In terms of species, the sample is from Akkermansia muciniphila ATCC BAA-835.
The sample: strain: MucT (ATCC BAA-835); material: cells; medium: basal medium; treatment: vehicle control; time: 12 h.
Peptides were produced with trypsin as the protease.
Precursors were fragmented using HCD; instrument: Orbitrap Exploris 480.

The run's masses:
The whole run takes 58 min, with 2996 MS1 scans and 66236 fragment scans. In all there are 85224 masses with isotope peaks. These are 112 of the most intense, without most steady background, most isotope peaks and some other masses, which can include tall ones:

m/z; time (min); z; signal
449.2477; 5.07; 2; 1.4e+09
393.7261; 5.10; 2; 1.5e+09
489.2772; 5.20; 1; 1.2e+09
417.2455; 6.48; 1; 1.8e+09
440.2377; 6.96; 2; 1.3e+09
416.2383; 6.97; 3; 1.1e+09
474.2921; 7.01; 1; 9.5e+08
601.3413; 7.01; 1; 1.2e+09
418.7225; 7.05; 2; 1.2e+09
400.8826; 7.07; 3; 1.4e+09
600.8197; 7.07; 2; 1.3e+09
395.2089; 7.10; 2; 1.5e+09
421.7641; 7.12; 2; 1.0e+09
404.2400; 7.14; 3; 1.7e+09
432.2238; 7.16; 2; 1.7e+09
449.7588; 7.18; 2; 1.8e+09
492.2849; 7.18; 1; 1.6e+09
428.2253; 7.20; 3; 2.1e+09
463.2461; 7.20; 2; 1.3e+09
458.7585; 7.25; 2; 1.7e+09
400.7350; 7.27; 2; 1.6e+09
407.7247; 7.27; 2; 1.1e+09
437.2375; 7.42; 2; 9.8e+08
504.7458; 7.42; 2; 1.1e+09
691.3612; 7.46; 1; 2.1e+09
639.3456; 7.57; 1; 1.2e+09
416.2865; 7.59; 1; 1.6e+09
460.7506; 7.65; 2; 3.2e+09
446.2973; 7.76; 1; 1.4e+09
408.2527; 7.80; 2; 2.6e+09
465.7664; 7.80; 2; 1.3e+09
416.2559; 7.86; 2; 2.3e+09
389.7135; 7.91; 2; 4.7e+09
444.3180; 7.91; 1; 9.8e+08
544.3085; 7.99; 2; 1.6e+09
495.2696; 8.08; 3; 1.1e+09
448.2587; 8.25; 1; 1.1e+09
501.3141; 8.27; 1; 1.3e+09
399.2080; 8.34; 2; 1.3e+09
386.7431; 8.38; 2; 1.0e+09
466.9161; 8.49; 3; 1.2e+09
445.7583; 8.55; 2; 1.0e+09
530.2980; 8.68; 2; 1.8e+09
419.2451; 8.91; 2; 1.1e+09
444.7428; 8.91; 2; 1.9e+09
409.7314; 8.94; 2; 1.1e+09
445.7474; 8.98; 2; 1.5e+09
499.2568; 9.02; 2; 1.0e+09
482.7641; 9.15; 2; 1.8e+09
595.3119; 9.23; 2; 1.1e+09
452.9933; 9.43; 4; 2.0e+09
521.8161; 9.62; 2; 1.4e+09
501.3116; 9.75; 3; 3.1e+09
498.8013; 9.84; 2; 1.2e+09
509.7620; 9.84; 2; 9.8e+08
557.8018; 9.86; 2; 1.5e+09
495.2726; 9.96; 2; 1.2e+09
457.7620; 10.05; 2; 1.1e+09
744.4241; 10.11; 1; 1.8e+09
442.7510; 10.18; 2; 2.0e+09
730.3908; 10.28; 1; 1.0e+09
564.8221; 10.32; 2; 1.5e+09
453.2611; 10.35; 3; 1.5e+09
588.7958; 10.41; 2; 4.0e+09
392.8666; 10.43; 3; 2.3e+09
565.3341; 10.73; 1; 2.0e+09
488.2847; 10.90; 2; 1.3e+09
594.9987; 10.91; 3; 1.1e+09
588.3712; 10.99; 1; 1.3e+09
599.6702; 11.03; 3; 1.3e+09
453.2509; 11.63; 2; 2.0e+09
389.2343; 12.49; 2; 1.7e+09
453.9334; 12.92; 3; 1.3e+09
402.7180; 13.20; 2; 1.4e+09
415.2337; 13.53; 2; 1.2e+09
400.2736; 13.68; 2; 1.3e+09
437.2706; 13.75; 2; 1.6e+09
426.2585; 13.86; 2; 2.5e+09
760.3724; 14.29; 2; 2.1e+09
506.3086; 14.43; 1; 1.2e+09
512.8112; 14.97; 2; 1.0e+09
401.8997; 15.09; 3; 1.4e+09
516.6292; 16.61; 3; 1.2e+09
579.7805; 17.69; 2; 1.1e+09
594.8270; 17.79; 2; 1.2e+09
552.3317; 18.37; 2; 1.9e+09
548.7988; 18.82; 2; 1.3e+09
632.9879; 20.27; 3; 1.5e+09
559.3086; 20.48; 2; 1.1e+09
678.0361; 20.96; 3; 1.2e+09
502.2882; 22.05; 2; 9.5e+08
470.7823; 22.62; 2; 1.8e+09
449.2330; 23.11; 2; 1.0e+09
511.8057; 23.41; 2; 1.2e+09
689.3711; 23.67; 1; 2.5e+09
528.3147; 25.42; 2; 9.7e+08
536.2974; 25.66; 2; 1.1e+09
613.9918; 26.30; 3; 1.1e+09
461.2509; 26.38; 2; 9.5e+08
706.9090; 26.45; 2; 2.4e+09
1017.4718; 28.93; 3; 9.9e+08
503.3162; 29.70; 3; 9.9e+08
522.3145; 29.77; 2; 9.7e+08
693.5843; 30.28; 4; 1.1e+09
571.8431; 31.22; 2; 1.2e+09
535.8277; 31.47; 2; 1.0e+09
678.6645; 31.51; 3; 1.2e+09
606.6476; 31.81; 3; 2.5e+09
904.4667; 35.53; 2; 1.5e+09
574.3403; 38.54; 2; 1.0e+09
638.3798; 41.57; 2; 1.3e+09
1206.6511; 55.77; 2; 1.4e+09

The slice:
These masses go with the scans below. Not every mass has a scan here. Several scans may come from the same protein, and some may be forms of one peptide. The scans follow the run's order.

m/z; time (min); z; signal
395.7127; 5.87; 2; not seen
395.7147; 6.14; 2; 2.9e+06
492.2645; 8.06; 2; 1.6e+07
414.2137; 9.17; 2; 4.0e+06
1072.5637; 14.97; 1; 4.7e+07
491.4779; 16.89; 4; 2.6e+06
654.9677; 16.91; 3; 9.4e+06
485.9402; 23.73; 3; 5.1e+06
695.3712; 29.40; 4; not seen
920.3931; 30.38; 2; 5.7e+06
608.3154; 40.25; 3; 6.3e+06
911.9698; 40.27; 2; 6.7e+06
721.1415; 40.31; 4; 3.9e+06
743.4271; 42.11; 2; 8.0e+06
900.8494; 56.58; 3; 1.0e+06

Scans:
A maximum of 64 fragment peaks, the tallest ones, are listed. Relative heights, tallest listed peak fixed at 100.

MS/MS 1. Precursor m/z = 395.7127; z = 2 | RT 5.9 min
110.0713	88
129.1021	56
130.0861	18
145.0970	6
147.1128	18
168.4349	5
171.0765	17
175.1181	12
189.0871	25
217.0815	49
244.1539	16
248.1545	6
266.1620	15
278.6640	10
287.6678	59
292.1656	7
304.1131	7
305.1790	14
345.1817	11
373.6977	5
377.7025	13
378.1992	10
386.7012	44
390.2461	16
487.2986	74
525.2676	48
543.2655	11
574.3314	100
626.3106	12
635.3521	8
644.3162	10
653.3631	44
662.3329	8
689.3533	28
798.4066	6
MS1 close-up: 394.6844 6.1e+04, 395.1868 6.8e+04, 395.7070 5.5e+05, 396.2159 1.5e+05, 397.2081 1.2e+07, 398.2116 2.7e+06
Peptide: HKGYGTK (0.99)
What each peak is: imm. H = 110.0713 | y1-H2O = 129.1021 | y1-NH3 = 130.0861 | y1 = 147.1128 | b2-H2O = 248.1545 | b2 = 266.1620 | y3 = 305.1790 | y5 = 525.2676 | b5 = 543.2655 | b6-H2O = 626.3106 | y6-H2O = 635.3521 | b6 = 644.3162 | y6 = 653.3631
Likely co-fragmented peptide: TDSPSKR, 2+, precursor 395.71. Ions: y1 = 175.1181 | b2 = 217.0815 | b3 = 304.1131 | y3 = 390.2461 | y4 = 487.2986 | y5 = 574.3314

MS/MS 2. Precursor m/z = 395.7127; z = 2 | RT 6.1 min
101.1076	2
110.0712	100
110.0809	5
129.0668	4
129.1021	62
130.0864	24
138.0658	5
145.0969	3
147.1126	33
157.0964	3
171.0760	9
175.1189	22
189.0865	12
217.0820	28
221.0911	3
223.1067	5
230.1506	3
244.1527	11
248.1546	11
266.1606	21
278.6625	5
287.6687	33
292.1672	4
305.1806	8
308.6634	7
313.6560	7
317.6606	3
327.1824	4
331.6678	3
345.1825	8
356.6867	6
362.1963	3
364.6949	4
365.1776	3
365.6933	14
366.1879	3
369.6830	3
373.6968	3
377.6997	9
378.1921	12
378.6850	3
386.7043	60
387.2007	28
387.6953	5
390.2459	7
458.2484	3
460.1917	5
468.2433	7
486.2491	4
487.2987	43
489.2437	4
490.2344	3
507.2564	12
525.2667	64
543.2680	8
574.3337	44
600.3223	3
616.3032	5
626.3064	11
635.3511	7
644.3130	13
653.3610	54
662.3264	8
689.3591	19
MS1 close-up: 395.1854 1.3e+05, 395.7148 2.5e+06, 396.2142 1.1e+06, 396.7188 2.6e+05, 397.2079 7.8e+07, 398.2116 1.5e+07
Same precursor as scan 1 and at about the same time. Shared peaks include that scan's b2, b5, b6, y1, y3, y5 and y6.
Peptide: HKGYGTK (0.99)
What each peak is: imm. K = 101.1076 | imm. H = 110.0712 | y1-H2O = 129.1021 | y1-NH3 = 130.0864 | y1 = 147.1126 | GY internal = 221.0911 | y2-H2O = 230.1506 | b2-H2O = 248.1546 | b2 = 266.1606 | y3 = 305.1806 | b6-H2O++ = 313.6560 | y6++ = 327.1824 | prec-H2O++ = 386.7043 | prec-NH3++ = 387.2007 | a4 = 458.2484 | y4 = 468.2433 | b4 = 486.2491 | y5-H2O = 507.2564 | y5 = 525.2667 | b5 = 543.2680 | b6-H2O = 626.3064 | y6-H2O = 635.3511 | b6 = 644.3130 | y6 = 653.3610
Likely co-fragmented peptide: TDSPSKR, 2+, precursor 395.71. Ions: y1 = 175.1189 | b2 = 217.0820 | y3 = 390.2459 | y4 = 487.2987 | y5 = 574.3337 | y6 = 689.3591

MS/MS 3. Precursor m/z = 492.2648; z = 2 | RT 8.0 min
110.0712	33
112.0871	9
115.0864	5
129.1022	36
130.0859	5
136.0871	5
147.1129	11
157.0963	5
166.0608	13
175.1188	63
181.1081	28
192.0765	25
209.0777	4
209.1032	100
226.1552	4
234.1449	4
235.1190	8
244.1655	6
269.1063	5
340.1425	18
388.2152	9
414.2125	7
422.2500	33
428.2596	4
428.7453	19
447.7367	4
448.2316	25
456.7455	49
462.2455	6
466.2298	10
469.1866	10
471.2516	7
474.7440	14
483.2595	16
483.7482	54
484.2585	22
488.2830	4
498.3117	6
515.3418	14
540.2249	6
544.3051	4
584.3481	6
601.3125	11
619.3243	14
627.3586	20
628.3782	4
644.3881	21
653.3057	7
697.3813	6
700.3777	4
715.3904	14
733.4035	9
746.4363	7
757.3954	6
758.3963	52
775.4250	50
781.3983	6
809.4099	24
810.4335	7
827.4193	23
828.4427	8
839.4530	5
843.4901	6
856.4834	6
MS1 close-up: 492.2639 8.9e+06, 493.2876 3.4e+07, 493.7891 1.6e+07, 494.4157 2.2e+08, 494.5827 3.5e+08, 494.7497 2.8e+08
Peptide: AHMEALRR (0.99)
What each peak is: imm. H = 110.0712 | imm. R-NH3 = 112.0871 | y1 = 175.1188 | a2 = 181.1081 | b2 = 209.1032 | HM internal = 269.1063 | b3 = 340.1425 | y6++ = 388.2152 | y7-H2O++ = 447.7367 | y7-NH3++ = 448.2316 | y7++ = 456.7455 | b4 = 469.1866 | prec-H2O++ = 483.2595 | prec-NH3++ = 483.7482 | y4-NH3 = 498.3117 | y4 = 515.3418 | b5 = 540.2249 | y5-NH3 = 627.3586 | y5 = 644.3881 | b6 = 653.3057 | y6-NH3 = 758.3963 | y6 = 775.4250 | b7 = 809.4099

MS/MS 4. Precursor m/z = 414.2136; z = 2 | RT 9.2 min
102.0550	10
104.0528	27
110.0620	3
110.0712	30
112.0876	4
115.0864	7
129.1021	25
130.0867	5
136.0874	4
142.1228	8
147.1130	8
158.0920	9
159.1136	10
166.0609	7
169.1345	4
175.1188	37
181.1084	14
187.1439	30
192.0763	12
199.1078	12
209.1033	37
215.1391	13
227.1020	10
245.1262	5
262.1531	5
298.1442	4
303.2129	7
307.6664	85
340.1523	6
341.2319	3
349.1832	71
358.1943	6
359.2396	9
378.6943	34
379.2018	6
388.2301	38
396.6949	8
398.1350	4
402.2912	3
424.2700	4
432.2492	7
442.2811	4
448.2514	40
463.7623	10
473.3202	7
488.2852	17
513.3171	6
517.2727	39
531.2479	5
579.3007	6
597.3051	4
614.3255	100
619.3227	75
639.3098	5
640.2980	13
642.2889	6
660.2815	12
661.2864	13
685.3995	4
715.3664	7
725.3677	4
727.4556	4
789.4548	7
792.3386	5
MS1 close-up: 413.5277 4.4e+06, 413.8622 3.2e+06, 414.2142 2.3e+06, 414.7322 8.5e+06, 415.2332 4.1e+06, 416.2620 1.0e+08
Relative to scan 3, the neutral mass is about 156.10 Da lighter. Shared peaks include scan 3's b2 and y1. Moved by the same mass, divided by the ion's charge: that scan's y4 to 359.2396 (y3 here), y5 to 488.2852 (y4 here), y6 to 619.3227 (y5 here), y7++ to 378.6943 (y6++ here).
Peptide: AHMEALR (0.98)
What each peak is: imm. E = 102.0550 | imm. M = 104.0528 | imm. H = 110.0712 | imm. R-NH3 = 112.0876 | y1-NH3 = 158.0920 | y1 = 175.1188 | a2 = 181.1084 | b2 = 209.1033 | y3 = 359.2396 | y6++ = 378.6943 | y4 = 488.2852 | y5 = 619.3227
Likely co-fragmented peptide: RLATATIHNTTAVKR, 4+, precursor 413.99. Ions: y2 = 303.2129 | b3 = 341.2319 | y4 = 473.3202 | b5 = 513.3171 | y7 = 789.4548

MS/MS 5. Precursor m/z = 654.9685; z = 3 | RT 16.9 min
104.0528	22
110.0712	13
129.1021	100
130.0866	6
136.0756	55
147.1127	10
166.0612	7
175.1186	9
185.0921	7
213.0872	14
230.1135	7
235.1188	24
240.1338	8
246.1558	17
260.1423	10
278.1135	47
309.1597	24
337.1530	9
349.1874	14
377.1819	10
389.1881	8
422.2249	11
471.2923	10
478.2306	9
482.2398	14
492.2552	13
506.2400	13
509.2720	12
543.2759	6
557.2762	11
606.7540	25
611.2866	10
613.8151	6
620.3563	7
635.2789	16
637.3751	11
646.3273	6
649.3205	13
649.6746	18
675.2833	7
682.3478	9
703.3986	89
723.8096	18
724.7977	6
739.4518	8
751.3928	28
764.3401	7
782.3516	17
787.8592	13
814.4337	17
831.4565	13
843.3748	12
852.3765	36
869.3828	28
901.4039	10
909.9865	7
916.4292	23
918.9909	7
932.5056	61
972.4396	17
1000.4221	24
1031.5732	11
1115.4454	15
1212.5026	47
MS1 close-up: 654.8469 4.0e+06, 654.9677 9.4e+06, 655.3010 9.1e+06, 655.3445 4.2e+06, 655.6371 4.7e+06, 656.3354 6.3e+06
Peptide: MKEKPHPDMSFEMEAR (0.99)
What each peak is: imm. M = 104.0528 | imm. H = 110.0712 | y1 = 175.1186 | y2 = 246.1558 | b2 = 260.1423 | b3 = 389.1881 | b8++ = 482.2398 | EKPH internal = 492.2552 | y4 = 506.2400 | y10++ = 606.7540 | y15+++ = 611.2866 | y5 = 635.2789 | y11++ = 675.2833 | y12++ = 723.8096 | b6 = 751.3928 | y6-H2O = 764.3401 | y6 = 782.3516 | y13++ = 787.8592 | y14-H2O++ = 843.3748 | y14++ = 852.3765 | y7 = 869.3828 | y15++ = 916.4292 | y8 = 1000.4221 | y9 = 1115.4454 | y10 = 1212.5026
Likely co-fragmented peptide: GGYVTQPLASTSK, 2+, precursor 654.85. Ions: y1 = 147.1127 | b3 = 278.1135 | b4 = 377.1819 | y4 = 422.2249 | b5 = 478.2306 | y7 = 703.3986 | y8 = 831.4565 | y9 = 932.5056 | y10 = 1031.5732

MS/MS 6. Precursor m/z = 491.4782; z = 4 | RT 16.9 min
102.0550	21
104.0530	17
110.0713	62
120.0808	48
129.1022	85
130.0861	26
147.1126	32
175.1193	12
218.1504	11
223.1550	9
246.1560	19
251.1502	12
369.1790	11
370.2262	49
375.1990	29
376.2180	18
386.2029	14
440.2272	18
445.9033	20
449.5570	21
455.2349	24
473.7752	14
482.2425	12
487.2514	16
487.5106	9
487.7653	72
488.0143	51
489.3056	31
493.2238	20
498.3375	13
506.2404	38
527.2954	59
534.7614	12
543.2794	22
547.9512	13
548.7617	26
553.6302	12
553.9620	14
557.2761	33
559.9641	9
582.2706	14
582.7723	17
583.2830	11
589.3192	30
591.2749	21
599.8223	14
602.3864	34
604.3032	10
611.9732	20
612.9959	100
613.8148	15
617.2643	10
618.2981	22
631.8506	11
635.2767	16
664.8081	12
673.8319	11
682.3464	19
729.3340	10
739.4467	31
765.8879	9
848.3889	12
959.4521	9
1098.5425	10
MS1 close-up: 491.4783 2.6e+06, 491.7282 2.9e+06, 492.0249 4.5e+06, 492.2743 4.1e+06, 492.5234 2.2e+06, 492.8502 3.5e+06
The same neutral mass as scan 5, at another charge and at about the same time. Shared peaks include that scan's b8++, y1, y2, y4 and y5.
Peptide: MKEKPHPDMSFEMEAR (0.90)
What each peak is: imm. E = 102.0550 | imm. M = 104.0530 | imm. H = 110.0713 | imm. F = 120.0808 | y1 = 175.1193 | y2 = 246.1560 | y3 = 375.1990 | b8++ = 482.2425 | y4 = 506.2404 | b10-H2O++ = 582.2706 | b10-NH3++ = 582.7723 | b10++ = 591.2749 | y5-H2O = 617.2643 | y5 = 635.2767 | b11++ = 664.8081 | b12++ = 729.3340
Likely co-fragmented peptide: KAADGRDVYHIHIISAAK, 4+, precursor 492.02. Ions: y1 = 147.1126 | y2 = 218.1504 | y4 = 376.2180 | b4 = 386.2029 | y5 = 489.3056 | y6 = 602.3864 | y7 = 739.4467

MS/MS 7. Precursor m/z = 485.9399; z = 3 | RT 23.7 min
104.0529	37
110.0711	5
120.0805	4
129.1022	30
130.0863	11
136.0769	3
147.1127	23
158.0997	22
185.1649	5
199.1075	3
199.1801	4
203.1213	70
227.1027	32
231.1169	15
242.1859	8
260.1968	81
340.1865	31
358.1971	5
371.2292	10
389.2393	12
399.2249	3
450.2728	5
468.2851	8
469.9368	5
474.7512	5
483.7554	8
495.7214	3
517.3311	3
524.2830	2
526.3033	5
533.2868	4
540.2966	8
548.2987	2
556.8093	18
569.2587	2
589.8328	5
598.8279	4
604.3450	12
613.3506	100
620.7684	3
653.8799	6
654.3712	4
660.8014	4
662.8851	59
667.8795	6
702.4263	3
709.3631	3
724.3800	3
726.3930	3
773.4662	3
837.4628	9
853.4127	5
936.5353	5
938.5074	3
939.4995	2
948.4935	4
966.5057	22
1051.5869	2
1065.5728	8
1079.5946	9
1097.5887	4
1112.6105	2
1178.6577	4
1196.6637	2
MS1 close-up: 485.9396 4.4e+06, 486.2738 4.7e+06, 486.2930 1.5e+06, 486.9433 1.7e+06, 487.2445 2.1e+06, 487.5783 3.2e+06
Peptide: MVIYREFKELK (0.99)
What each peak is: imm. M = 104.0529 | imm. F = 120.0805 | y1-H2O = 129.1022 | y1-NH3 = 130.0863 | imm. Y = 136.0769 | y1 = 147.1127 | a2 = 203.1213 | b2 = 231.1169 | y2-H2O = 242.1859 | y2 = 260.1968 | y3-H2O = 371.2292 | y3 = 389.2393 | y4 = 517.3311 | y8-NH3++ = 548.2987 | y8++ = 556.8093 | y9-H2O++ = 604.3450 | y9++ = 613.3506 | y10-H2O++ = 653.8799 | y10-NH3++ = 654.3712 | y10++ = 662.8851 | y8 = 1112.6105

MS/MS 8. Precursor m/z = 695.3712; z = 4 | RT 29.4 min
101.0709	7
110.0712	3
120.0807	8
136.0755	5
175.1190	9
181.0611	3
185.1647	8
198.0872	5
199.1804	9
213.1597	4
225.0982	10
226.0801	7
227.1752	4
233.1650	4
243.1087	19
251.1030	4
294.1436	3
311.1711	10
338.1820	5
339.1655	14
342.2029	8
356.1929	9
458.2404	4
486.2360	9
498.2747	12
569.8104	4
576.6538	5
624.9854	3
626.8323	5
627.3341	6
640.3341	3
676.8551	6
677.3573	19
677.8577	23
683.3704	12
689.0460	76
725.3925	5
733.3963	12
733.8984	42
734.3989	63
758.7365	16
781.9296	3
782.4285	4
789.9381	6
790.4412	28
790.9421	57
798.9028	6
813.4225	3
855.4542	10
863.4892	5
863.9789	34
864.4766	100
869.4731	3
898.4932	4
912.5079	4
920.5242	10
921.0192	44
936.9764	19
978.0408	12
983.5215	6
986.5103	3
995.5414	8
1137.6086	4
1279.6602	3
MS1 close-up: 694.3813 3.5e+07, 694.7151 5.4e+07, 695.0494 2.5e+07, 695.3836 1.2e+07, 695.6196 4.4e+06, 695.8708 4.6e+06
Peptide: LLDYPTANIRPGC(pam)GLQPPHGVYAVR (0.35)
What each peak is: imm. Q = 101.0709 | imm. H = 110.0712 | imm. Y = 136.0755 | y1 = 175.1190 | a2 = 199.1804 | b2 = 227.1752 | b3 = 342.2029 | y9++ = 498.2747 | y21+++ = 758.7365 | y8 = 898.4932 | b9-H2O = 983.5215 | y9 = 995.5414 | y21++ = 1137.6086

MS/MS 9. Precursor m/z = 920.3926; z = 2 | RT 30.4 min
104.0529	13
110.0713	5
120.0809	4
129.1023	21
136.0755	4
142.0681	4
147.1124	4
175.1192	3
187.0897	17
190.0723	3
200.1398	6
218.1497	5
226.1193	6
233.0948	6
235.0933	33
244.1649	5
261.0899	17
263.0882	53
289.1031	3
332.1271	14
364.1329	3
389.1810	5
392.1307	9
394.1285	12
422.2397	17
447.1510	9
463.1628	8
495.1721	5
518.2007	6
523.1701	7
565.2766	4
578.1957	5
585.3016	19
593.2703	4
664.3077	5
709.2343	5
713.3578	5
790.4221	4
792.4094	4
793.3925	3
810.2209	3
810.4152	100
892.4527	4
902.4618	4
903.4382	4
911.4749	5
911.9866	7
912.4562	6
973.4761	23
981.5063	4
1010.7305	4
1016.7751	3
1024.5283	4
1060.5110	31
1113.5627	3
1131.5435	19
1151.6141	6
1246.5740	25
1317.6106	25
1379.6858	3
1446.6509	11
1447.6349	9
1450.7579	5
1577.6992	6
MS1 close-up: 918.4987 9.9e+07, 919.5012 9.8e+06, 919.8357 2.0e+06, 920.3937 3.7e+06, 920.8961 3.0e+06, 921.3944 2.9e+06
Peptide: MMMEADASYPQYGFAK (0.99)
What each peak is: imm. M = 104.0529 | imm. F = 120.0809 | y1-H2O = 129.1023 | imm. Y = 136.0755 | y1 = 147.1124 | y2-H2O = 200.1398 | y2 = 218.1497 | PQ internal = 226.1193 | ME-CO internal = 233.0948 | a2 = 235.0933 | ME internal = 261.0899 | b2 = 263.0882 | MEA internal = 332.1271 | YPQ internal = 389.1810 | MME internal = 392.1307 | b3 = 394.1285 | y4 = 422.2397 | MEAD internal = 447.1510 | a4 = 495.1721 | b4 = 523.1701 | y5 = 585.3016 | PQYGF internal = 593.2703 | PQYGFA internal = 664.3077 | b6 = 709.2343 | y6 = 713.3578 | y7-NH3 = 793.3925 | y7 = 810.4152 | y8 = 973.4761 | y9 = 1060.5110 | y10 = 1131.5435 | y11 = 1246.5740 | y12 = 1317.6106 | y13 = 1446.6509 | y14 = 1577.6992

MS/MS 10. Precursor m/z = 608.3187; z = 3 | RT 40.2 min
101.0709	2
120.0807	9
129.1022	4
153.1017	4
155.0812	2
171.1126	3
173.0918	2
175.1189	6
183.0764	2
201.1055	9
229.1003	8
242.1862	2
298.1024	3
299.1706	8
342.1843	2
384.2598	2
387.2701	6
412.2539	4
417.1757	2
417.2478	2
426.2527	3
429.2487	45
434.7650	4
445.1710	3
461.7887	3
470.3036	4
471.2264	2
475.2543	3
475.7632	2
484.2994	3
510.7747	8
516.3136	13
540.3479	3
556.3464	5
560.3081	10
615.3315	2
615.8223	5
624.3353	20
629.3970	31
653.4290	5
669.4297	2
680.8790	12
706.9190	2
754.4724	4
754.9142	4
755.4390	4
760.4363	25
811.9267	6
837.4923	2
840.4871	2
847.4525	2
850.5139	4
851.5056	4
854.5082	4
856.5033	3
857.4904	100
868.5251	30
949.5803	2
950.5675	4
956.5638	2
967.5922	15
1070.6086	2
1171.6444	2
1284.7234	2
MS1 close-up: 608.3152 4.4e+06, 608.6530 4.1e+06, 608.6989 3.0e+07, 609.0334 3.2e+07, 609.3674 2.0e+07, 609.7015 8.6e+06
Peptide: EADFLQVAGMLGRPYR (0.90)
What each peak is: imm. Q = 101.0709 | imm. F = 120.0807 | a2 = 173.0918 | y1 = 175.1189 | b2-H2O = 183.0764 | b3-H2O = 298.1024 | b4-H2O = 445.1710 | y8++ = 475.2543 | y9++ = 510.7747 | y10++ = 560.3081 | y11-NH3++ = 615.8223 | y11++ = 624.3353 | y12++ = 680.8790 | y14++ = 811.9267 | y15++ = 847.4525
Likely co-fragmented peptide: IGQLKLTNVPMLEVLR, 3+, precursor 608.70. Ions: b2 = 171.1126 | b3 = 299.1706 | y3 = 387.2701 | b4 = 412.2539 | y4 = 516.3136 | b5 = 540.3479 | y5 = 629.3970 | y6 = 760.4363 | y7 = 857.4904 | b8 = 868.5251 | y8 = 956.5638 | b9 = 967.5922 | y9 = 1070.6086 | y10 = 1171.6444

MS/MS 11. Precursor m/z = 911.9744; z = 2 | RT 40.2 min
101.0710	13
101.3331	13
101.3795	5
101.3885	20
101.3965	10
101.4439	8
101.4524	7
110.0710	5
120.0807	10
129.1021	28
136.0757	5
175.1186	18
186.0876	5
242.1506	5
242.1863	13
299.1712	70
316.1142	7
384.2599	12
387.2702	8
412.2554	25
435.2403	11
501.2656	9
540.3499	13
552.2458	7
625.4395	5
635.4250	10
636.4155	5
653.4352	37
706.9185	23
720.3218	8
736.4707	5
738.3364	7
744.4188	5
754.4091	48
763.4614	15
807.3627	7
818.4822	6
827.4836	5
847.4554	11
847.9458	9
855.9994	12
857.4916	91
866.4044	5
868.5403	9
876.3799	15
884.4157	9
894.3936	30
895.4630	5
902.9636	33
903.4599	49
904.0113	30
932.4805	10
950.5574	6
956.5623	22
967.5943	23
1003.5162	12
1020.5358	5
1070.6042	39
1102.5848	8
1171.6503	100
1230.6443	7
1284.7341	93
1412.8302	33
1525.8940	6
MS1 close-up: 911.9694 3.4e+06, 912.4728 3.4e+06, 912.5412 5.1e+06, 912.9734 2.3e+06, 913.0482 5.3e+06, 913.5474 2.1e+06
Peptide: EADFLQVAGMLGRPYR (0.90)
What each peak is: imm. Q = 101.0710 | imm. F = 120.0807 | imm. Y = 136.0757 | y1 = 175.1186 | b3 = 316.1142 | y3 = 435.2403 | y6-NH3 = 744.4188 | y13++ = 754.4091 | y15++ = 847.4554 | prec-H2O++ = 902.9636 | prec-NH3++ = 903.4599 | y8-NH3 = 932.4805 | y9-NH3 = 1003.5162 | y9 = 1020.5358 | y10-NH3 = 1102.5848 | y11-NH3 = 1230.6443
Likely co-fragmented peptide: IGQLKLTNVPMLEVLR, 2+, precursor 912.54. Ions: b3 = 299.1712 | y3 = 387.2702 | b4 = 412.2554 | b5 = 540.3499 | b6 = 653.4352 | y7 = 857.4916 | y8 = 956.5623 | b9 = 967.5943 | y9 = 1070.6042 | y10 = 1171.6503 | y11 = 1284.7341 | y12 = 1412.8302

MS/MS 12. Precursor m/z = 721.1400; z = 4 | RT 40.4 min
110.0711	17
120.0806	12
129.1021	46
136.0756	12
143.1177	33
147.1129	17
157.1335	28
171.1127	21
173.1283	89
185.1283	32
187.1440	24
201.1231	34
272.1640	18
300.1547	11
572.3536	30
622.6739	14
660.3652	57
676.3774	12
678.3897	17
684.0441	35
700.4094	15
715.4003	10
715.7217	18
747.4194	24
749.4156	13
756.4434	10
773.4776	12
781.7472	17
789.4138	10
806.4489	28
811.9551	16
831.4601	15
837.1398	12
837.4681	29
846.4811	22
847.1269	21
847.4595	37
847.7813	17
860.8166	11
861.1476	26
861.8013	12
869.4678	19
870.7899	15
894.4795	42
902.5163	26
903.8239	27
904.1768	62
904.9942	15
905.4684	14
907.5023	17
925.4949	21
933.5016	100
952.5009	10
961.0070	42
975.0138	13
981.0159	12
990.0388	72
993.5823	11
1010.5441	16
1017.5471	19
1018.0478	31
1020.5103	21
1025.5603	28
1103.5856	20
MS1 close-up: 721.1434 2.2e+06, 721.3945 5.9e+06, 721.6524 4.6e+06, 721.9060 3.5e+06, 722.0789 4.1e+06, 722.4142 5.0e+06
Peptide: SLAAPVHWAVGMFDGVHLGHAGVIAAAVK (0.90)
What each peak is: imm. H = 110.0711 | imm. F = 120.0806 | y1-H2O = 129.1021 | y1 = 147.1129 | a2 = 173.1283 | b2 = 201.1231 | b3 = 272.1640 | b7 = 676.3774 | y15++ = 700.4094 | y16-NH3++ = 749.4156 | y23+++ = 781.7472 | y17++ = 831.4601 | y25+++ = 847.1269 | y25+++ iso1 = 847.4595 | y26+++ = 870.7899 | y27+++ = 894.4795 | y19++ = 925.4949 | b9 = 933.5016 | y20++ = 975.0138 | y11 = 993.5823 | y21++ = 1010.5441 | y22++ = 1103.5856
Likely co-fragmented peptide: AIDTLKLEGDEATGAQIVYR, 3+, precursor 721.71. Ions: b2 = 185.1283 | b3 = 300.1547 | y5 = 678.3897 | y7 = 806.4489 | y8 = 907.5023

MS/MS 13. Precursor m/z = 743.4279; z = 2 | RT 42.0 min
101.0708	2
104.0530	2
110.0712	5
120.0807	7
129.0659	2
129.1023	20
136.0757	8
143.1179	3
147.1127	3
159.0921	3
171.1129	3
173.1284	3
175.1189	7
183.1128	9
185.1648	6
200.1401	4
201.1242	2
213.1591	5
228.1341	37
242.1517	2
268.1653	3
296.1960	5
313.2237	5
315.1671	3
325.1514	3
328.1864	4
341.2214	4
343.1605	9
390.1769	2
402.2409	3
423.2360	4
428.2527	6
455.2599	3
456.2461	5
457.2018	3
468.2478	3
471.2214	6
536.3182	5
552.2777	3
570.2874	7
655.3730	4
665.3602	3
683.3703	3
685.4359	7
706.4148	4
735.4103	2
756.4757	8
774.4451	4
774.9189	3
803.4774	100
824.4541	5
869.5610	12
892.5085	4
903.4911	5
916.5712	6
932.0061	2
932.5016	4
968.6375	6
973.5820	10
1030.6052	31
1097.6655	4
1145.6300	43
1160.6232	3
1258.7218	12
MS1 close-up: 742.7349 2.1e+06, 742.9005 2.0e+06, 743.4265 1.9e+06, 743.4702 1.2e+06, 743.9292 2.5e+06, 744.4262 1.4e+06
Peptide: GAVLDGGIPAVLTFR (0.99)
What each peak is: a2 = 101.0708 | imm. F = 120.0807 | b2 = 129.0659 | AV-CO internal = 143.1179 | AV internal = 171.1129 | y1 = 175.1189 | VL-CO internal = 185.1648 | a3 = 200.1401 | VL internal = 213.1591 | b3 = 228.1341 | GIP internal = 268.1653 | a4 = 313.2237 | VLD internal = 328.1864 | b4 = 341.2214 | LDGG internal = 343.1605 | y7++ = 402.2409 | y3 = 423.2360 | a5 = 428.2527 | b5 = 456.2461 | y4 = 536.3182 | b7-H2O = 552.2777 | b7 = 570.2874 | a8 = 655.3730 | b8-H2O = 665.3602 | b8 = 683.3703 | y7 = 803.4774 | y8 = 916.5712 | y9 = 973.5820 | y10 = 1030.6052 | y11 = 1145.6300 | y12 = 1258.7218

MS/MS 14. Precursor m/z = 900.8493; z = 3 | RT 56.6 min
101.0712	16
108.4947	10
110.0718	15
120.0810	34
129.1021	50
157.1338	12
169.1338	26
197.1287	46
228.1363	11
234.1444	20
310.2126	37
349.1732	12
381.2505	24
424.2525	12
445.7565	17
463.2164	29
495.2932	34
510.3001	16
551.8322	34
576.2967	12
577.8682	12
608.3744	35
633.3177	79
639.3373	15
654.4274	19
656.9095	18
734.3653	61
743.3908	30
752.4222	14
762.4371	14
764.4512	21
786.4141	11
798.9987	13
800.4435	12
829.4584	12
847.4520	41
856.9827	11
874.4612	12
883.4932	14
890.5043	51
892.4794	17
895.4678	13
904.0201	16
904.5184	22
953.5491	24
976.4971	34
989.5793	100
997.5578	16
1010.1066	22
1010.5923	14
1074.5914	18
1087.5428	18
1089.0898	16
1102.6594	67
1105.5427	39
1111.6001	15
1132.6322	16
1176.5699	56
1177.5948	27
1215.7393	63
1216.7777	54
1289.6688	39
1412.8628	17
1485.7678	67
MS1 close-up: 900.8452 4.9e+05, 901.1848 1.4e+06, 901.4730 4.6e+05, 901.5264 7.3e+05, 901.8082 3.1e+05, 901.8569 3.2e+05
Peptide: GPLAGPVVAGAVILPVLAEELTGLNDSK (0.99)
What each peak is: y1-H2O = 129.1021 | PV-CO internal = 169.1338 | PV internal = 197.1287 | y2 = 234.1444 | LPV internal = 310.2126 | y3 = 349.1732 | PVLA internal = 381.2505 | PVVAG internal = 424.2525 | y4 = 463.2164 | PVVAGA internal = 495.2932 | y5 = 576.2967 | y6 = 633.3177 | PVLAEE internal = 639.3373 | y7 = 734.3653 | y14++ = 743.3908 | b9 = 762.4371 | y8 = 847.4520 | b11 = 890.5043 | y9 = 976.4971 | b12 = 989.5793 | y10-H2O = 1087.5428 | b13 = 1102.6594 | y10 = 1105.5427 | y11 = 1176.5699 | b14 = 1215.7393 | y12 = 1289.6688 | y14 = 1485.7678

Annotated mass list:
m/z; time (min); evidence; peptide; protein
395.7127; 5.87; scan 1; HKGYGTK; rnhB
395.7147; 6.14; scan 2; HKGYGTK; rnhB
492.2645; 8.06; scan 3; AHMEALRR; rnhB
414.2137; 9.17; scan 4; AHMEALR; rnhB
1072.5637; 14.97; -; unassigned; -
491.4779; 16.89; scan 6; MKEKPHPDMSFEMEAR; rnhB
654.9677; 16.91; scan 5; MKEKPHPDMSFEMEAR; rnhB
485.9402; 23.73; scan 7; MVIYREFKELK; Riboflavin biosynthesis protein (B2UQ49)
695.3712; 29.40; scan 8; LLDYPTANIRPGC(pam)GLQPPHGVYAVR (only a guess); Riboflavin biosynthesis protein (B2UQ49), if the peptide is right
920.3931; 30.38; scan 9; MMMEADASYPQYGFAK; rnhB
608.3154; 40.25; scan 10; EADFLQVAGMLGRPYR; Riboflavin biosynthesis protein (B2UQ49)
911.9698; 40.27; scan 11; EADFLQVAGMLGRPYR; Riboflavin biosynthesis protein (B2UQ49)
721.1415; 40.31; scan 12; SLAAPVHWAVGMFDGVHLGHAGVIAAAVK; Riboflavin biosynthesis protein (B2UQ49)
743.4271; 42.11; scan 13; GAVLDGGIPAVLTFR; Riboflavin biosynthesis protein (B2UQ49)
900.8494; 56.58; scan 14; GPLAGPVVAGAVILPVLAEELTGLNDSK; rnhB

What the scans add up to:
- Scans 1, 2, 3, 4, 5, 6, 9 and 14: 6 peptides of Ribonuclease HII (rnhB, B2UP22). These scans cover residues 1-16, 32-59 and 159-189 of its 214 residues.
- Scans 7, 10, 11, 12 and 13: 4 peptides of Riboflavin biosynthesis protein (Amuc_0748, B2UQ49). These scans cover residues 1-55 and 174-189 of its 311 residues. Scan 8 may belong here too.